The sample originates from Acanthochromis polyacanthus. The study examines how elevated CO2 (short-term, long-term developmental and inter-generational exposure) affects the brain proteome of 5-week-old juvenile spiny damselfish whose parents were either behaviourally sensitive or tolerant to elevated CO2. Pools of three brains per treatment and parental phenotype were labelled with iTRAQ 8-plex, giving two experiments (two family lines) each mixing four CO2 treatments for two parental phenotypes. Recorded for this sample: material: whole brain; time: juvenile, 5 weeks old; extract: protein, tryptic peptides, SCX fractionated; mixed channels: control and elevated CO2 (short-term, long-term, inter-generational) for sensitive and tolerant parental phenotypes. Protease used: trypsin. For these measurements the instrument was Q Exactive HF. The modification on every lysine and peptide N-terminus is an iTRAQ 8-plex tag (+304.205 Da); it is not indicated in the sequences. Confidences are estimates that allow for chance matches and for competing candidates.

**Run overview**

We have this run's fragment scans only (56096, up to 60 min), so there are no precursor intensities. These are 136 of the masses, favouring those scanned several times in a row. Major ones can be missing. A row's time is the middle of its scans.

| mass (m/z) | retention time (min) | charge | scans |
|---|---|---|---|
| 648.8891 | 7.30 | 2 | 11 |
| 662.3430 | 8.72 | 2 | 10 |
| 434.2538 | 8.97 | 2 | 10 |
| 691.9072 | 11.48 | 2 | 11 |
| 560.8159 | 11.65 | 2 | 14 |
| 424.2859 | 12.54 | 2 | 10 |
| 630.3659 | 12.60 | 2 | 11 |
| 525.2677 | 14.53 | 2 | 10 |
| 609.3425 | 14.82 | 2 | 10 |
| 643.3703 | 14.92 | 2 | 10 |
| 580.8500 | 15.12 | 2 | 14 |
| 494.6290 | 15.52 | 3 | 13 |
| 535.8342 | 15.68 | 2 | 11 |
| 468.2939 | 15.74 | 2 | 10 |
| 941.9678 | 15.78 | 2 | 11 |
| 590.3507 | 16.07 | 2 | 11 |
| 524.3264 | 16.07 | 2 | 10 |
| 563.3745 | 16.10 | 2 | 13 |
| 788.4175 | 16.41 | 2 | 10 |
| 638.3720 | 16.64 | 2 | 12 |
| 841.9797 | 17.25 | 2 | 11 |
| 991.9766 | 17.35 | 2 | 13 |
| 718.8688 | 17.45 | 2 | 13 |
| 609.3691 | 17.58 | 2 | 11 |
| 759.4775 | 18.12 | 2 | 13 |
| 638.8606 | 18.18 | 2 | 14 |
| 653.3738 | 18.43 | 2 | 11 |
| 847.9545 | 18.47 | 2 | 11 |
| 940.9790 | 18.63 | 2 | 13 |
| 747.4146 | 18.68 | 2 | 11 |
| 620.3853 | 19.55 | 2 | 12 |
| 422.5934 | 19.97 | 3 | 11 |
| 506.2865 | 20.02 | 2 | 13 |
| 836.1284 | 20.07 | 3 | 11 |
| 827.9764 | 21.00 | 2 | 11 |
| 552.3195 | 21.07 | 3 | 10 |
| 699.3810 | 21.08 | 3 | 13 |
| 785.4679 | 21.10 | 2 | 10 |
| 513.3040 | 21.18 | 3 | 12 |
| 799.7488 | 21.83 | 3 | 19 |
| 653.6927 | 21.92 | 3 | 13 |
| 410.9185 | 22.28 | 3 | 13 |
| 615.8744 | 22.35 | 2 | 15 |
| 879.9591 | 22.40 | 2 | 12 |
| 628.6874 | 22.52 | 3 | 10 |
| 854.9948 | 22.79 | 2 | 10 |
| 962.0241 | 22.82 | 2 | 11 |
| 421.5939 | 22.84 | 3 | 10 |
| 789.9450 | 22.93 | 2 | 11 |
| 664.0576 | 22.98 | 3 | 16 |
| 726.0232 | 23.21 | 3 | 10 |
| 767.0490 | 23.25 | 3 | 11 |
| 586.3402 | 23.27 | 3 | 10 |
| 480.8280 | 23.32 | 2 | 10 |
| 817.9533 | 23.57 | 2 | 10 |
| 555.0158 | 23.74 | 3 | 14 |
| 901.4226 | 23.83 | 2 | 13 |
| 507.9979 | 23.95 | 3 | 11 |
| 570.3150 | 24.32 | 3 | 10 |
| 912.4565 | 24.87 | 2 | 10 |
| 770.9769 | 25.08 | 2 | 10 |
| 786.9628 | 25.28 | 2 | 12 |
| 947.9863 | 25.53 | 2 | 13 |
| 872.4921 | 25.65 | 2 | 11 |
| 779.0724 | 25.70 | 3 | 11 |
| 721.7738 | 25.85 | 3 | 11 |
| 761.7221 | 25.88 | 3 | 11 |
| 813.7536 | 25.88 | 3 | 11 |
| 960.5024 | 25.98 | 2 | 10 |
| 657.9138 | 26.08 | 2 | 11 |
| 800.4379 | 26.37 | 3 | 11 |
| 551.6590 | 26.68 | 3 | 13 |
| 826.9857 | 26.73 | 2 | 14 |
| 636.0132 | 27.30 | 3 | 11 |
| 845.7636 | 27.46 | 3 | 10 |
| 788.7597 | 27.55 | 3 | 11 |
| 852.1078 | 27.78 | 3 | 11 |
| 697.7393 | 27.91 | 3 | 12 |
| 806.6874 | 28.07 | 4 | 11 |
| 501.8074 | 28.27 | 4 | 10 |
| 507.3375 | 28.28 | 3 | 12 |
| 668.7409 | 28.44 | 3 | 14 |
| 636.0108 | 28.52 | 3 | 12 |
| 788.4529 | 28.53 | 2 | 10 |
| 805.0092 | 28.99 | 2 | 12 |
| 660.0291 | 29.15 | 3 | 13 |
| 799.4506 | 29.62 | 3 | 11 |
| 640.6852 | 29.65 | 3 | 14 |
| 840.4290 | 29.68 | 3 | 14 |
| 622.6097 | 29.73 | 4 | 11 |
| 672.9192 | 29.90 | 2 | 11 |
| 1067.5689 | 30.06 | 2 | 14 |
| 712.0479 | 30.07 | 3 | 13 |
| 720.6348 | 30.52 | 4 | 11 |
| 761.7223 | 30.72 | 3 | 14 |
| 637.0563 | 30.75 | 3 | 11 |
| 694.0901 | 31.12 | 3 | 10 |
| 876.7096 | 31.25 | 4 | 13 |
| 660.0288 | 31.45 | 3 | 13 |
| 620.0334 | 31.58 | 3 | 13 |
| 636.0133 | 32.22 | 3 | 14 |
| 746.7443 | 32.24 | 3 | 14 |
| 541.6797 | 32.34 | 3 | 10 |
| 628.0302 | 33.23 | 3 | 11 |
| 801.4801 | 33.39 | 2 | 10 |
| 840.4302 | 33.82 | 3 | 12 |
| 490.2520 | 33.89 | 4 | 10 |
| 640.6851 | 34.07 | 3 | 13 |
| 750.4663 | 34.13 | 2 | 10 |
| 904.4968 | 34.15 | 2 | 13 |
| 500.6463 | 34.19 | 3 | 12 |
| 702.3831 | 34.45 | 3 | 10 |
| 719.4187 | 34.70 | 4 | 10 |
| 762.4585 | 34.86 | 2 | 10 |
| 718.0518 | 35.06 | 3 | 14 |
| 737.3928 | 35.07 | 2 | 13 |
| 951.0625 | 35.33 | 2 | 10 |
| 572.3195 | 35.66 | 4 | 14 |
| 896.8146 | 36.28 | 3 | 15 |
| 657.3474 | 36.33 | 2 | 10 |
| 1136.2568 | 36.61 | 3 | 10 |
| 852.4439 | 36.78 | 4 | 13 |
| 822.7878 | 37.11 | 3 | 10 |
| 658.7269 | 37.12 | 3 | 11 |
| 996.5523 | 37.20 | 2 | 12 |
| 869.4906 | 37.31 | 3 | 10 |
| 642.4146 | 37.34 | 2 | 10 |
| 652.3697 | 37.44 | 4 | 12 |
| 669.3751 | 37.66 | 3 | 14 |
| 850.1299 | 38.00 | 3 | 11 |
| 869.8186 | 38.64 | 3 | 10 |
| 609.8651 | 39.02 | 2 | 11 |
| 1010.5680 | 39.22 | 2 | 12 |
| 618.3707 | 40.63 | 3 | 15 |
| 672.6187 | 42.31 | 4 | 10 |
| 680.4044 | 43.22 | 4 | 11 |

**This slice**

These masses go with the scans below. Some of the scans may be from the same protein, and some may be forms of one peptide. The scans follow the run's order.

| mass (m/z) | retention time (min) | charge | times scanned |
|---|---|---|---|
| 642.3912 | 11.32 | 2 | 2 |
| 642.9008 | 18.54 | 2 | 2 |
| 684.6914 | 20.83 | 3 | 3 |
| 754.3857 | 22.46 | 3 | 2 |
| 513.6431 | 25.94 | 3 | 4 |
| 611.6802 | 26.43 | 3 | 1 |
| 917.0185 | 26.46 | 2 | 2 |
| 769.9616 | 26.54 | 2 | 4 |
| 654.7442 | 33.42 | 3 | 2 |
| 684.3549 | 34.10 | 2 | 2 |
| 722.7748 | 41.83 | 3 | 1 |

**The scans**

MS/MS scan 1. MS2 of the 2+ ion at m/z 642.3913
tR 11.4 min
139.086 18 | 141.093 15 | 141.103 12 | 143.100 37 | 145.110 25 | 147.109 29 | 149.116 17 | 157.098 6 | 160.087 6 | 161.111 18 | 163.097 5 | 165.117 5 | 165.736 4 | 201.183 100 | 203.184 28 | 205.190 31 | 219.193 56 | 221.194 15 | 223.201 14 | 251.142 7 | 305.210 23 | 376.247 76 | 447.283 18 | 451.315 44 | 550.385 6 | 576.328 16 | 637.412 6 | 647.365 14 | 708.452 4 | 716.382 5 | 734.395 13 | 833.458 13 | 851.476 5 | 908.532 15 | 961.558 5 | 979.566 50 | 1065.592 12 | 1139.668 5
Top hit: AAEASVK (99%)
Source protein: ATP synthase F1 subunit epsilon (A0A3Q1F907)
What each peak is:
305.210	cleaved tag
376.247	b1
447.283	b2
451.315	y1
550.385	y2
576.328	b3
637.412	y3
647.365	b4
708.452	y4
716.382	b5-H2O
734.395	b5
833.458	b6
908.532	y6

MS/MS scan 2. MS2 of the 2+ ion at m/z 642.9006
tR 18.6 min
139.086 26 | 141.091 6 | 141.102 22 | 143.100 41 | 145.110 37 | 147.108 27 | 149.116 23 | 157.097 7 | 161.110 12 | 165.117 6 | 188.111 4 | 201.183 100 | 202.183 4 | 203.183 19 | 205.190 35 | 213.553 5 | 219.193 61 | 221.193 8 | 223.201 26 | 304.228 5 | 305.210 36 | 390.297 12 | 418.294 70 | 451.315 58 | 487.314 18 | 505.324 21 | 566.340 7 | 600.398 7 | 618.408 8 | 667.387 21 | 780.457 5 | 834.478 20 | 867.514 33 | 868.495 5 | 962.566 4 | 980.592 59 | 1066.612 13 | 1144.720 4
Top hit: none found

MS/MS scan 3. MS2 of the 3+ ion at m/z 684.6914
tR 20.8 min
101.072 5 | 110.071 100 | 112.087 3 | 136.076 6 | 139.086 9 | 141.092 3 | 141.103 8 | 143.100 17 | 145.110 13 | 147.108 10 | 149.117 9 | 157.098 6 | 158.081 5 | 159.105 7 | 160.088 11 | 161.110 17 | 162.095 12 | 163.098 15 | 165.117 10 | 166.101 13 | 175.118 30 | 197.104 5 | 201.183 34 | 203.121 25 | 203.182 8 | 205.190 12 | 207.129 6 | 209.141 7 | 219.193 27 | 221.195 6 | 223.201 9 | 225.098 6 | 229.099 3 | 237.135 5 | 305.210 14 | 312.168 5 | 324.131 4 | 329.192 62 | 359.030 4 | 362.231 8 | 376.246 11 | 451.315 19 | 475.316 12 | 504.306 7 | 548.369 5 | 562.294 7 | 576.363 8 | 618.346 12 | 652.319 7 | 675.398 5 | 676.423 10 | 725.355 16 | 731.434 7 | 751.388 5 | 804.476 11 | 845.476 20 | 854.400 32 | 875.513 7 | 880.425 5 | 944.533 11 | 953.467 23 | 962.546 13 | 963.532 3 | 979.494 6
Top hit: AQNLNPMVEVHADPGR (99%)
Source protein: SUMO-activating enzyme subunit 1 (A0A3Q1GMN0)
What each peak is:
101.072	Q immonium
110.071	H immonium
112.087	R-NH3 immonium
175.118	y1
305.210	cleaved tag
312.168	y3-NH3
324.131	int HAD
329.192	y3
376.246	b1
504.306	b2
618.346	b3
652.319	y6
731.434	b4
751.388	y7
845.476	b5
880.425	y8
979.494	y9

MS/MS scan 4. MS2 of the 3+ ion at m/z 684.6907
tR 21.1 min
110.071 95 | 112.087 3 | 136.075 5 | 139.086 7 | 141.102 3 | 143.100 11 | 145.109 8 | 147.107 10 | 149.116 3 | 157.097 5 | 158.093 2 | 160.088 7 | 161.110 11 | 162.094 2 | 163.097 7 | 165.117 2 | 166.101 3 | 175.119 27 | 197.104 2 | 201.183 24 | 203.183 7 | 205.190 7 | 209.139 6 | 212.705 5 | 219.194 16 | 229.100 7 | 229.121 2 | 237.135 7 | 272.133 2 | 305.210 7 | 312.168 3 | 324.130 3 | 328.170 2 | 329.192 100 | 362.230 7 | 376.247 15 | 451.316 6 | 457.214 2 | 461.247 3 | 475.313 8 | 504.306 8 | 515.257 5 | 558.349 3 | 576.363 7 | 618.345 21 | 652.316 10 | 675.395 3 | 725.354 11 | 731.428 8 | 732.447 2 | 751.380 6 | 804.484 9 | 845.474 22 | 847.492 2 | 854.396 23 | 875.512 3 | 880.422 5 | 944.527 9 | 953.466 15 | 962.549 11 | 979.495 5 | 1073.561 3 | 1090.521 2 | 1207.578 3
The same precursor as scan 3 and at about the same time. Shared peaks include that scan's b4, b5, y1, y3, y6, y7, y8 and y9.
Top hit: AQNLNPMVEVHADPGR (99%)
Source protein: SUMO-activating enzyme subunit 1 (A0A3Q1GMN0)
What each peak is:
110.071	H immonium
112.087	R-NH3 immonium
158.093	y1-NH3
175.119	y1
209.139	int VH-CO
229.100	int PM
237.135	int VH
305.210	cleaved tag
312.168	y3-NH3
324.130	int HAD
329.192	y3
376.247	b1
504.306	b2
515.257	y5
618.345	b3
652.316	y6
731.428	b4
751.380	y7
845.474	b5
880.422	y8
979.495	y9
1073.561	b7
1207.578	y11

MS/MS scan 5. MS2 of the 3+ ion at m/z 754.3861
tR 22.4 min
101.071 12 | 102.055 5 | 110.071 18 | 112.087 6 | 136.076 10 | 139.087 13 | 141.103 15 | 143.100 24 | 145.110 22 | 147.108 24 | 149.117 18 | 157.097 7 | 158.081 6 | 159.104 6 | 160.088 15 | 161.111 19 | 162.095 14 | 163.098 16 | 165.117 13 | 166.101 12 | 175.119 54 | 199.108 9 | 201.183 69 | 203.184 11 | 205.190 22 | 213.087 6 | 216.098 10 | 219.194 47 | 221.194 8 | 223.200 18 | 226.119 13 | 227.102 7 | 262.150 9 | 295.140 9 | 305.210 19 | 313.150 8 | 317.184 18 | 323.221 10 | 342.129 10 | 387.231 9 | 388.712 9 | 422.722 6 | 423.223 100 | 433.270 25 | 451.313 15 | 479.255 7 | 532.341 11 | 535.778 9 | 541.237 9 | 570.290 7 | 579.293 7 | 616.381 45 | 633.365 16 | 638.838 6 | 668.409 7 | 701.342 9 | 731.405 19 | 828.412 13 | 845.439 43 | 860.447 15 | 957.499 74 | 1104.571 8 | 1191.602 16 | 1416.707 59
Top hit: GRDPDPQSFPEDSQLLR (99%)
Source protein: SUMO-activating enzyme subunit 1 (A0A3Q1GMN0)
What each peak is:
101.071	Q immonium
102.055	E immonium
112.087	R-NH3 immonium
175.119	y1
199.108	int PE-CO
213.087	int DP
216.098	int QS
226.119	int PQ
227.102	int PE
295.140	int PQS-H2O
305.210	cleaved tag
313.150	int PQS
317.184	b3(2+)
342.129	int PED
423.223	b5(2+)
479.255	y8(2+)
535.778	b7(2+)
570.290	b8-H2O(2+)
579.293	b8(2+)
616.381	y5
633.365	b3
731.405	y6
828.412	b5-NH3
845.439	b5
860.447	y7
957.499	y8
1104.571	y9
1191.602	y10
1416.707	y12

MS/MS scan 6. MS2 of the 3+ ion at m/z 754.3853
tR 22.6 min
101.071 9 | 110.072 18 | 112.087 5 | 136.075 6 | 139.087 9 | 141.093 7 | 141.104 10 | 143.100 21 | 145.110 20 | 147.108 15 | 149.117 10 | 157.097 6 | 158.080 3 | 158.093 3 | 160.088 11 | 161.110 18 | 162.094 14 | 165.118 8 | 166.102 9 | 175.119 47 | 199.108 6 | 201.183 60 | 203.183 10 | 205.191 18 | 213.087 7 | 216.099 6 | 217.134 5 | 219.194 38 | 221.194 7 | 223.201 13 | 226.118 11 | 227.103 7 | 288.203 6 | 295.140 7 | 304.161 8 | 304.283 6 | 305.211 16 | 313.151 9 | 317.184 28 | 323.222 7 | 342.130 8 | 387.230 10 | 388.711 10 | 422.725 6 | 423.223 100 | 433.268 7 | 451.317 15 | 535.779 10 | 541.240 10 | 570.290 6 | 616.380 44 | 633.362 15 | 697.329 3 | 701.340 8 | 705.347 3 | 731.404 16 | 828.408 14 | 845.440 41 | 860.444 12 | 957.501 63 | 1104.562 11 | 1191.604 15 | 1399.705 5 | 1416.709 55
The same precursor as scan 5 and at about the same time. The peaks in common include scan 5's y1, y5, y6, y7, y8, y9, y10 and y12.
Top hit: GRDPDPQSFPEDSQLLR (99%)
Source protein: SUMO-activating enzyme subunit 1 (A0A3Q1GMN0)
What each peak is:
101.071	Q immonium
112.087	R-NH3 immonium
158.093	y1-NH3
175.119	y1
199.108	int PE-CO
213.087	int DP
216.099	int QS
226.118	int PQ
227.103	int PE
288.203	y2
295.140	int PQS-H2O
305.211	cleaved tag
313.151	int PQS
317.184	b3(2+)
342.130	int PED
423.223	b5(2+)
535.779	b7(2+)
570.290	b8-H2O(2+)
616.380	y5
633.362	b3
731.404	y6
828.408	b5-NH3
845.440	b5
860.444	y7
957.501	y8
1104.562	y9
1191.604	y10
1416.709	y12

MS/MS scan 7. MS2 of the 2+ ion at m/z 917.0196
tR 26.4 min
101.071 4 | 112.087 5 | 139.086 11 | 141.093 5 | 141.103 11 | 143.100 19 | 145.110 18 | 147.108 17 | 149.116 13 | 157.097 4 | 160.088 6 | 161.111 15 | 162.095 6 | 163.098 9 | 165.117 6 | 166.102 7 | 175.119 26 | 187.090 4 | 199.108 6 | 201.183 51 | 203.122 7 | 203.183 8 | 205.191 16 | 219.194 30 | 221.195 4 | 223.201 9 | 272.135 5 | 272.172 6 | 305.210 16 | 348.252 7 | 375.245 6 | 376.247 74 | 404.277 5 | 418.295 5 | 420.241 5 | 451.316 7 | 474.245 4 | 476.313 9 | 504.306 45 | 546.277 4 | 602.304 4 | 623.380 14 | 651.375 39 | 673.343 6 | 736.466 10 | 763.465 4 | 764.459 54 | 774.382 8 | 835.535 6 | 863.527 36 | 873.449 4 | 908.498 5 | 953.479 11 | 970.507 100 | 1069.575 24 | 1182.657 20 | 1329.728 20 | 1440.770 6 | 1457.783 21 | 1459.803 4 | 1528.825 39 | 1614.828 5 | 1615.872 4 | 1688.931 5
Top hit: AQFLVPVTAQGQNR (99%)
Source protein: SUMO-activating enzyme subunit 1 (A0A3Q1GMN0)
What each peak is:
101.071	Q immonium
112.087	R-NH3 immonium
175.119	y1
272.135	y2-NH3
305.210	cleaved tag
348.252	a1
376.247	b1
474.245	y4
476.313	a2
504.306	b2
602.304	y5
623.380	a3
651.375	b3
673.343	y6
736.466	a4
764.459	b4
774.382	y7
835.535	a5
863.527	b5
873.449	y8
908.498	prec-NH3(2+)
953.479	y9-NH3
970.507	y9
1069.575	y10
1182.657	y11
1329.728	y12
1440.770	y13-NH3
1457.783	y13

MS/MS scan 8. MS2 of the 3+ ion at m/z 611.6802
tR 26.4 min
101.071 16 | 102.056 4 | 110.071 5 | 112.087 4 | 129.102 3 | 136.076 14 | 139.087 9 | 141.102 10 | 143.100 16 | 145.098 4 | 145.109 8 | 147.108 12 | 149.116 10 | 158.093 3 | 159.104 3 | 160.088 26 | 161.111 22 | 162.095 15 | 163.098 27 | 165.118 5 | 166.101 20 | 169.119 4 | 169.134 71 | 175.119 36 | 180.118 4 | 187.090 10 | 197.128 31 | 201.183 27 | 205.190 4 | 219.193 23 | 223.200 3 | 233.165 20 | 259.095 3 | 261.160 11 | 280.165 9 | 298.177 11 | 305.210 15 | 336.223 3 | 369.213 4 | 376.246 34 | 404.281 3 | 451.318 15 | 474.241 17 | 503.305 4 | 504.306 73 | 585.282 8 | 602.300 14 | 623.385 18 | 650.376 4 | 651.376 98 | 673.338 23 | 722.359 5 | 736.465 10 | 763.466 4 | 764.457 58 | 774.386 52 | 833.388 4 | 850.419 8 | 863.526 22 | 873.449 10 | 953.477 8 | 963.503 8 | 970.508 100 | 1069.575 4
Same neutral mass as scan 7, at another charge and at about the same time. The peaks in common include scan 7's y1, y4, y5, y6, y7, y8, y9 and y10.
Top hit: AQFLVPVTAQGQNR (99%)
Source protein: SUMO-activating enzyme subunit 1 (A0A3Q1GMN0)
What each peak is:
101.071	Q immonium
112.087	R-NH3 immonium
158.093	y1-NH3
169.134	int VP-CO
175.119	y1
197.128	int VP
233.165	int FL-CO
261.160	int FL
280.165	int PVT-H2O
298.177	int PVT
305.210	cleaved tag
369.213	int PVTA
376.246	b1
474.241	y4
504.306	b2
585.282	y5-NH3
602.300	y5
623.385	a3
651.376	b3
673.338	y6
736.465	a4
764.457	b4
774.386	y7
863.526	b5
873.449	y8
953.477	y9-NH3
970.508	y9
1069.575	y10

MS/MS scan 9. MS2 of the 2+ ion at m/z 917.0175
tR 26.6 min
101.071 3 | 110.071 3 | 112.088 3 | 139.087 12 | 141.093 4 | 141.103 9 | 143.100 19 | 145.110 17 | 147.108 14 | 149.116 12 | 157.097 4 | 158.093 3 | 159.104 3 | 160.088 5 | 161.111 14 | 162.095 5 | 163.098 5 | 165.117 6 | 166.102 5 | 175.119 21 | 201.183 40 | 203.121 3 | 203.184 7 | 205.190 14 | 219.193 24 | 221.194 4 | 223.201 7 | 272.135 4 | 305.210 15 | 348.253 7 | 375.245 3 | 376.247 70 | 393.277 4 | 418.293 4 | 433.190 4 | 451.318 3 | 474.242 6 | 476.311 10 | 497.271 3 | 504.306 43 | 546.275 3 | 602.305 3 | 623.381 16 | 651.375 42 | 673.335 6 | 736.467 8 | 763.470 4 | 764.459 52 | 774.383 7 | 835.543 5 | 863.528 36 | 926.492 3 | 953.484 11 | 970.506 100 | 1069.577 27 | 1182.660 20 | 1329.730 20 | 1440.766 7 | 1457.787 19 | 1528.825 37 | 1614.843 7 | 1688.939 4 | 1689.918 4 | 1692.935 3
Same neutral mass as scan 8, in a different charge state and at about the same time. Recurring here: scan 8's b5, y1, y4, y5, y6, y7, y9 and y10.
Top hit: AQFLVPVTAQGQNR (99%)
Source protein: SUMO-activating enzyme subunit 1 (A0A3Q1GMN0)
What each peak is:
101.071	Q immonium
112.088	R-NH3 immonium
158.093	y1-NH3
175.119	y1
272.135	y2-NH3
305.210	cleaved tag
348.253	a1
376.247	b1
474.242	y4
476.311	a2
497.271	int PVTAQ
504.306	b2
602.305	y5
623.381	a3
651.375	b3
673.335	y6
736.467	a4
764.459	b4
774.383	y7
863.528	b5
953.484	y9-NH3
970.506	y9
1069.577	y10
1182.660	y11
1329.730	y12
1440.766	y13-NH3
1457.787	y13

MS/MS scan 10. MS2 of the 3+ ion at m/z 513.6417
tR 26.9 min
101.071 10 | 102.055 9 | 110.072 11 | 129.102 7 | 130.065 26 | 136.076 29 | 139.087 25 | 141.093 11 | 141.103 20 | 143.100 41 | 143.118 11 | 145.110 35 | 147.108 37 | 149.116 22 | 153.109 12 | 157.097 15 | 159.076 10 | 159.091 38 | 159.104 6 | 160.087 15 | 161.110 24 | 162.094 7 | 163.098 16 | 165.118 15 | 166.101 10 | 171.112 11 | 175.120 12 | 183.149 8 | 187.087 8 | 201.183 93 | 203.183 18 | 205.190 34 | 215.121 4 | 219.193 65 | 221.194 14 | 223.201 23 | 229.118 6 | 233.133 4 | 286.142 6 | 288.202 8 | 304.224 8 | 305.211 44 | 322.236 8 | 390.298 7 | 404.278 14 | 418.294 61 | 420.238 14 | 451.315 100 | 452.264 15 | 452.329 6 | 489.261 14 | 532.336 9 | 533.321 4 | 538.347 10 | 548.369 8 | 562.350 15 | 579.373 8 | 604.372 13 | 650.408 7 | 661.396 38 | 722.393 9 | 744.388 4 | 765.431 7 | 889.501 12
Top hit: LWGLDAQK (99%)
Source protein: SUMO-activating enzyme subunit 1 (A0A3Q1GMN0)
What each peak is:
101.071	Q immonium
159.091	W immonium
305.211	cleaved tag
390.298	a1
418.294	b1
451.315	y1
562.350	y2-NH3
579.373	y2
604.372	b2
650.408	y3
661.396	b3
765.431	y4
889.501	b5

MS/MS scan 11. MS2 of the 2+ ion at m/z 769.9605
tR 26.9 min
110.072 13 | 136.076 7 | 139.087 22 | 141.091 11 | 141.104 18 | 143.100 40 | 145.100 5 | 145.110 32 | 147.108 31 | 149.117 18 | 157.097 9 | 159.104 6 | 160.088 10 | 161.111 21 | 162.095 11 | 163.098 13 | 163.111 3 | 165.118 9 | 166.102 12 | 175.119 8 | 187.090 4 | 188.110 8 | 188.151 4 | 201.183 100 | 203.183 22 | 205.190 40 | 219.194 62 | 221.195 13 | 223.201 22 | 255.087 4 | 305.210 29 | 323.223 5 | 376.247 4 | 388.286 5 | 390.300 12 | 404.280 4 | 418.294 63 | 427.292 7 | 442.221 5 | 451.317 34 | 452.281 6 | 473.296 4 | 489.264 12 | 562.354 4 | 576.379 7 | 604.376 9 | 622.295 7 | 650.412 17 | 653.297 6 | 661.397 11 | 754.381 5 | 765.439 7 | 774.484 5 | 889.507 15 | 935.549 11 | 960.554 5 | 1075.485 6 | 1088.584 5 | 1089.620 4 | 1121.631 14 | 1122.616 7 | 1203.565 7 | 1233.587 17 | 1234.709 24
The same neutral mass as scan 10, in a different charge state and at about the same time. The peaks in common include scan 10's b1, b2, b3, b5, y1, y3 and y4.
Top hit: LWGLDAQK (99%)
Source protein: SUMO-activating enzyme subunit 1 (A0A3Q1GMN0)
What each peak is:
305.210	cleaved tag
390.300	a1
418.294	b1
451.317	y1
562.354	y2-NH3
576.379	a2
604.376	b2
650.412	y3
661.397	b3
765.439	y4
774.484	b4
889.507	b5
935.549	y6
960.554	b6
1088.584	b7
1121.631	y7

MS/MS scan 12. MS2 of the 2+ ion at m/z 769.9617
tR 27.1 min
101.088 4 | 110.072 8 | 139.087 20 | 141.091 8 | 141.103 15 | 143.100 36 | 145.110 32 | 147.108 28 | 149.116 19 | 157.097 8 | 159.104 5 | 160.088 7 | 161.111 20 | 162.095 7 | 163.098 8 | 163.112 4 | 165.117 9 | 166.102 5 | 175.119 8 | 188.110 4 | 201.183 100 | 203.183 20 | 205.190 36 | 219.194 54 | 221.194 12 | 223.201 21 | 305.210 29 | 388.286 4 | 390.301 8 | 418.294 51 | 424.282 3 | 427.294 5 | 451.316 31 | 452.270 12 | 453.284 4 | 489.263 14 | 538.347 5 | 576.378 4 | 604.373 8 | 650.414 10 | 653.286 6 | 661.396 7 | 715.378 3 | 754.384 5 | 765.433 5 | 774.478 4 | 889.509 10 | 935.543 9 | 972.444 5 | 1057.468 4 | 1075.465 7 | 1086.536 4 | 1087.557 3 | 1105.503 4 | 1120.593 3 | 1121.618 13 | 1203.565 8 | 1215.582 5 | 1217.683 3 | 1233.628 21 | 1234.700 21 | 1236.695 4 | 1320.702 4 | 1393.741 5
The same precursor as scan 11 and at about the same time. The peaks in common include that scan's b3, b4, b5, y1, y3, y4, y6 and y7.
Top hit: LWGLDAQK (99%)
Source protein: SUMO-activating enzyme subunit 1 (A0A3Q1GMN0)
What each peak is:
305.210	cleaved tag
390.301	a1
418.294	b1
451.316	y1
576.378	a2
604.373	b2
650.414	y3
661.396	b3
765.433	y4
774.478	b4
889.509	b5
935.543	y6
1121.618	y7

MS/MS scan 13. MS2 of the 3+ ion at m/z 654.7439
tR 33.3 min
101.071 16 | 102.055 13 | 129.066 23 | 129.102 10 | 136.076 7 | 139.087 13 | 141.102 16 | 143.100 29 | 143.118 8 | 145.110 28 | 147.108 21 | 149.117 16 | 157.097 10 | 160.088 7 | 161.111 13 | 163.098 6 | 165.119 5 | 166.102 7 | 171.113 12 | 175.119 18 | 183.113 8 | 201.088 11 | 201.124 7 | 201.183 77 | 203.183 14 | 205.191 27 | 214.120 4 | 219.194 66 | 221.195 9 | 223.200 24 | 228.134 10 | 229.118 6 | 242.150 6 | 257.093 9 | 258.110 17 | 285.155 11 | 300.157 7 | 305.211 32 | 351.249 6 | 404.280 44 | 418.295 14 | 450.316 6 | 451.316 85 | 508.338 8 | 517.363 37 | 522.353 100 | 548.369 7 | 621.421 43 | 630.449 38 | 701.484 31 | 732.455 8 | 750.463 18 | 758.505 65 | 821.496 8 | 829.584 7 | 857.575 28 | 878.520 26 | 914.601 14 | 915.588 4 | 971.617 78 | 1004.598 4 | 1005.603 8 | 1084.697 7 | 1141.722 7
Top hit: VLLAGVGGLGAEVAK (99%)
Source protein: SUMO-activating enzyme subunit 1 (A0A3Q1GMN0)
What each peak is:
101.071	int AG-CO
102.055	E immonium
129.066	int AG
129.102	int GV-CO
143.118	int GL-CO
157.097	int GV
171.113	int GL
201.088	int AE
201.124	int EV-CO
214.120	int GVG
228.134	int AGV
229.118	int EV
242.150	int LAG
258.110	int GAE
285.155	int AGVG
300.157	int AEV
305.211	cleaved tag
404.280	b1
451.316	y1
517.363	b2
522.353	y2
621.421	y3
630.449	b3
701.484	b4
732.455	y4-H2O
750.463	y4
758.505	b5
821.496	y5
829.584	a6
857.575	b6
878.520	y6
914.601	b7
971.617	b8
1084.697	b9
1141.722	b10

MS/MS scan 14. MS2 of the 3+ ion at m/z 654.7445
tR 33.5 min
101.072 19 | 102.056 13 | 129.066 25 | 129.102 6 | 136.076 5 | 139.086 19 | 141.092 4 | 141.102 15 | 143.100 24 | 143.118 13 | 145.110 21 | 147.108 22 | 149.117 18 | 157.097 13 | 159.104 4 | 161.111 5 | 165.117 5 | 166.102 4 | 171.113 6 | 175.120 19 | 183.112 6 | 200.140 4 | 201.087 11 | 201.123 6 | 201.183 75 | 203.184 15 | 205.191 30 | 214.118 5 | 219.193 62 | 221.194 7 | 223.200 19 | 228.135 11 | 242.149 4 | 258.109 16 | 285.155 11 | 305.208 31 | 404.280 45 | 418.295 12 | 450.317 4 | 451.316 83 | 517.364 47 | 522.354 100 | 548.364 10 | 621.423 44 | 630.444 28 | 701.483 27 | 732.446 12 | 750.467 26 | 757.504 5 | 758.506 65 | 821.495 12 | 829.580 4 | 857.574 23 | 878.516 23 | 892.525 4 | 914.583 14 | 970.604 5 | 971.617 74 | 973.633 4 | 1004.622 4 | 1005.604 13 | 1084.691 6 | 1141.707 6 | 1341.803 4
Same precursor as scan 13 and at about the same time. Recurring here: scan 13's b8, b9, y1, y2, y3, y4, y5 and y6.
Top hit: VLLAGVGGLGAEVAK (99%)
Source protein: SUMO-activating enzyme subunit 1 (A0A3Q1GMN0)
What each peak is:
101.072	int AG-CO
102.056	E immonium
129.066	int AG
129.102	int GV-CO
143.118	int GL-CO
157.097	int GV
171.113	int GL
201.087	int AE
214.118	int GVG
228.135	int AGV
242.149	int LAG
258.109	int GAE
285.155	int AGVG
404.280	b1
451.316	y1
517.364	b2
522.354	y2
621.423	y3
630.444	b3
701.483	b4
732.446	y4-H2O
750.467	y4
758.506	b5
821.495	y5
829.580	a6
857.574	b6
878.516	y6
971.617	b8
1084.691	b9
1341.803	b12

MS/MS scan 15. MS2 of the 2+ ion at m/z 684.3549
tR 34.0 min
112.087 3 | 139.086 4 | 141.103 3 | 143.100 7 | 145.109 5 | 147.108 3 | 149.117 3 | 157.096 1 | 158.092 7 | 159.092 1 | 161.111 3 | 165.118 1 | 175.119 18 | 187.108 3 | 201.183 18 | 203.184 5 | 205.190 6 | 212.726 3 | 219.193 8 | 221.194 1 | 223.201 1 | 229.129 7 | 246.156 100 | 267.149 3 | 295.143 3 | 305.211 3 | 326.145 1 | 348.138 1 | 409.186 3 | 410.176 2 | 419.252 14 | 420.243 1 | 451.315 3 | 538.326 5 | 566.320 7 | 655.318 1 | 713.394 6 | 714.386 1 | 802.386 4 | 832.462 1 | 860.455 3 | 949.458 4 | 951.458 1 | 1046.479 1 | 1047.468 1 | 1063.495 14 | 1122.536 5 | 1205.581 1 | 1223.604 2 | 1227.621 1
Top hit: NFFFFDAR (99%)
Source protein: SUMO-activating enzyme subunit 1 (A0A3Q1GMN0)
What each peak is:
112.087	R-NH3 immonium
158.092	y1-NH3
175.119	y1
229.129	y2-NH3
246.156	y2
267.149	int FF-CO
295.143	int FF
305.211	cleaved tag
419.252	b1
538.326	a2
566.320	b2
655.318	y5
713.394	b3
802.386	y6
832.462	a4
860.455	b4
949.458	y7
1122.536	b6

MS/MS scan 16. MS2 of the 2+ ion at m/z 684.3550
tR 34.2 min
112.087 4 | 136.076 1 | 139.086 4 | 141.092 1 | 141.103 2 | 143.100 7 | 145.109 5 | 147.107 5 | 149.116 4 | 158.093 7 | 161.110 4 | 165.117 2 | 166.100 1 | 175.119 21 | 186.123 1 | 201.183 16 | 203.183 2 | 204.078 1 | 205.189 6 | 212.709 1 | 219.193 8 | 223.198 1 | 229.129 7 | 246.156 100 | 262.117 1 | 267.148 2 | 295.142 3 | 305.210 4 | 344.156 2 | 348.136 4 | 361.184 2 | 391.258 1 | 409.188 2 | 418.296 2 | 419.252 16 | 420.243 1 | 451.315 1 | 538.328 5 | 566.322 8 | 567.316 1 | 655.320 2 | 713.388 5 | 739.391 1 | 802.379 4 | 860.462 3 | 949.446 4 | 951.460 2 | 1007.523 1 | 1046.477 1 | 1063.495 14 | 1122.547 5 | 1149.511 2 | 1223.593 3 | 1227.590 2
Same precursor as scan 15 and at about the same time. The peaks in common include that scan's b3, b4, b6, y1, y2, y5, y6 and y7.
Top hit: NFFFFDAR (99%)
Source protein: SUMO-activating enzyme subunit 1 (A0A3Q1GMN0)
What each peak is:
112.087	R-NH3 immonium
158.093	y1-NH3
175.119	y1
229.129	y2-NH3
246.156	y2
267.148	int FF-CO
295.142	int FF
305.210	cleaved tag
344.156	y3-NH3
361.184	y3
391.258	a1
419.252	b1
538.328	a2
566.322	b2
655.320	y5
713.388	b3
802.379	y6
860.462	b4
949.446	y7
1007.523	b5
1122.547	b6

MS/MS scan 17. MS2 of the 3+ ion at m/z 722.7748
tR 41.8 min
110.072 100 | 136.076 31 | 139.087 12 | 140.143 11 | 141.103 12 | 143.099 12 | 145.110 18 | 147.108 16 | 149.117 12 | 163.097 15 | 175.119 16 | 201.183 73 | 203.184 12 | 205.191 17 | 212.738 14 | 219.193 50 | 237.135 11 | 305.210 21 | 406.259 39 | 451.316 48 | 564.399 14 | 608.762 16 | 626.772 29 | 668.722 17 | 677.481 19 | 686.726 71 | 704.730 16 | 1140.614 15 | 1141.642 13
Top hit: TPVDYFLLHVLLK (80%)
Source protein: SUMO-activating enzyme subunit 1 (A0A3Q1GMN0), if the peptide is right
What each peak is:
110.072	H immonium
136.076	Y immonium
305.210	cleaved tag
406.259	b1
451.316	y1
564.399	y2
677.481	y3
1140.614	b7

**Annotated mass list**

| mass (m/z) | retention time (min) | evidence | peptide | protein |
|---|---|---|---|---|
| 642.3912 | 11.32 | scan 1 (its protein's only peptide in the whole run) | AAEASVK | ATP synthase F1 subunit epsilon (A0A3Q1F907) (rests on one peptide) |
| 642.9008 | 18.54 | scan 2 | unassigned | - |
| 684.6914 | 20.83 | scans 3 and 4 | AQNLNPMVEVHADPGR | SUMO-activating enzyme subunit 1 (A0A3Q1GMN0) |
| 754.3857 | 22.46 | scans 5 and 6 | GRDPDPQSFPEDSQLLR | SUMO-activating enzyme subunit 1 (A0A3Q1GMN0) |
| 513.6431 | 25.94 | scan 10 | LWGLDAQK | SUMO-activating enzyme subunit 1 (A0A3Q1GMN0) |
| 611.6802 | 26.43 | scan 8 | AQFLVPVTAQGQNR | SUMO-activating enzyme subunit 1 (A0A3Q1GMN0) |
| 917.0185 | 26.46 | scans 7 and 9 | AQFLVPVTAQGQNR | SUMO-activating enzyme subunit 1 (A0A3Q1GMN0) |
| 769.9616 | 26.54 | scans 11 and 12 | LWGLDAQK | SUMO-activating enzyme subunit 1 (A0A3Q1GMN0) |
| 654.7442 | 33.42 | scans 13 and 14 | VLLAGVGGLGAEVAK | SUMO-activating enzyme subunit 1 (A0A3Q1GMN0) |
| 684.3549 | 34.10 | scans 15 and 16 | NFFFFDAR | SUMO-activating enzyme subunit 1 (A0A3Q1GMN0) |
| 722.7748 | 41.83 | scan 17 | TPVDYFLLHVLLK (uncertain) | SUMO-activating enzyme subunit 1 (A0A3Q1GMN0), if the peptide is right |

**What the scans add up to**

- Scans 3, 4, 5, 6, 7, 8, 9, 10, 11, 12, 13, 14, 15 and 16: 6 peptides of SUMO-activating enzyme subunit 1 (A0A3Q1GMN0). These scans cover residues 26-33, 40-54, 79-92, 100-115, 256-272 and 329-336 of its 348 residues. Scan 17 may belong here too.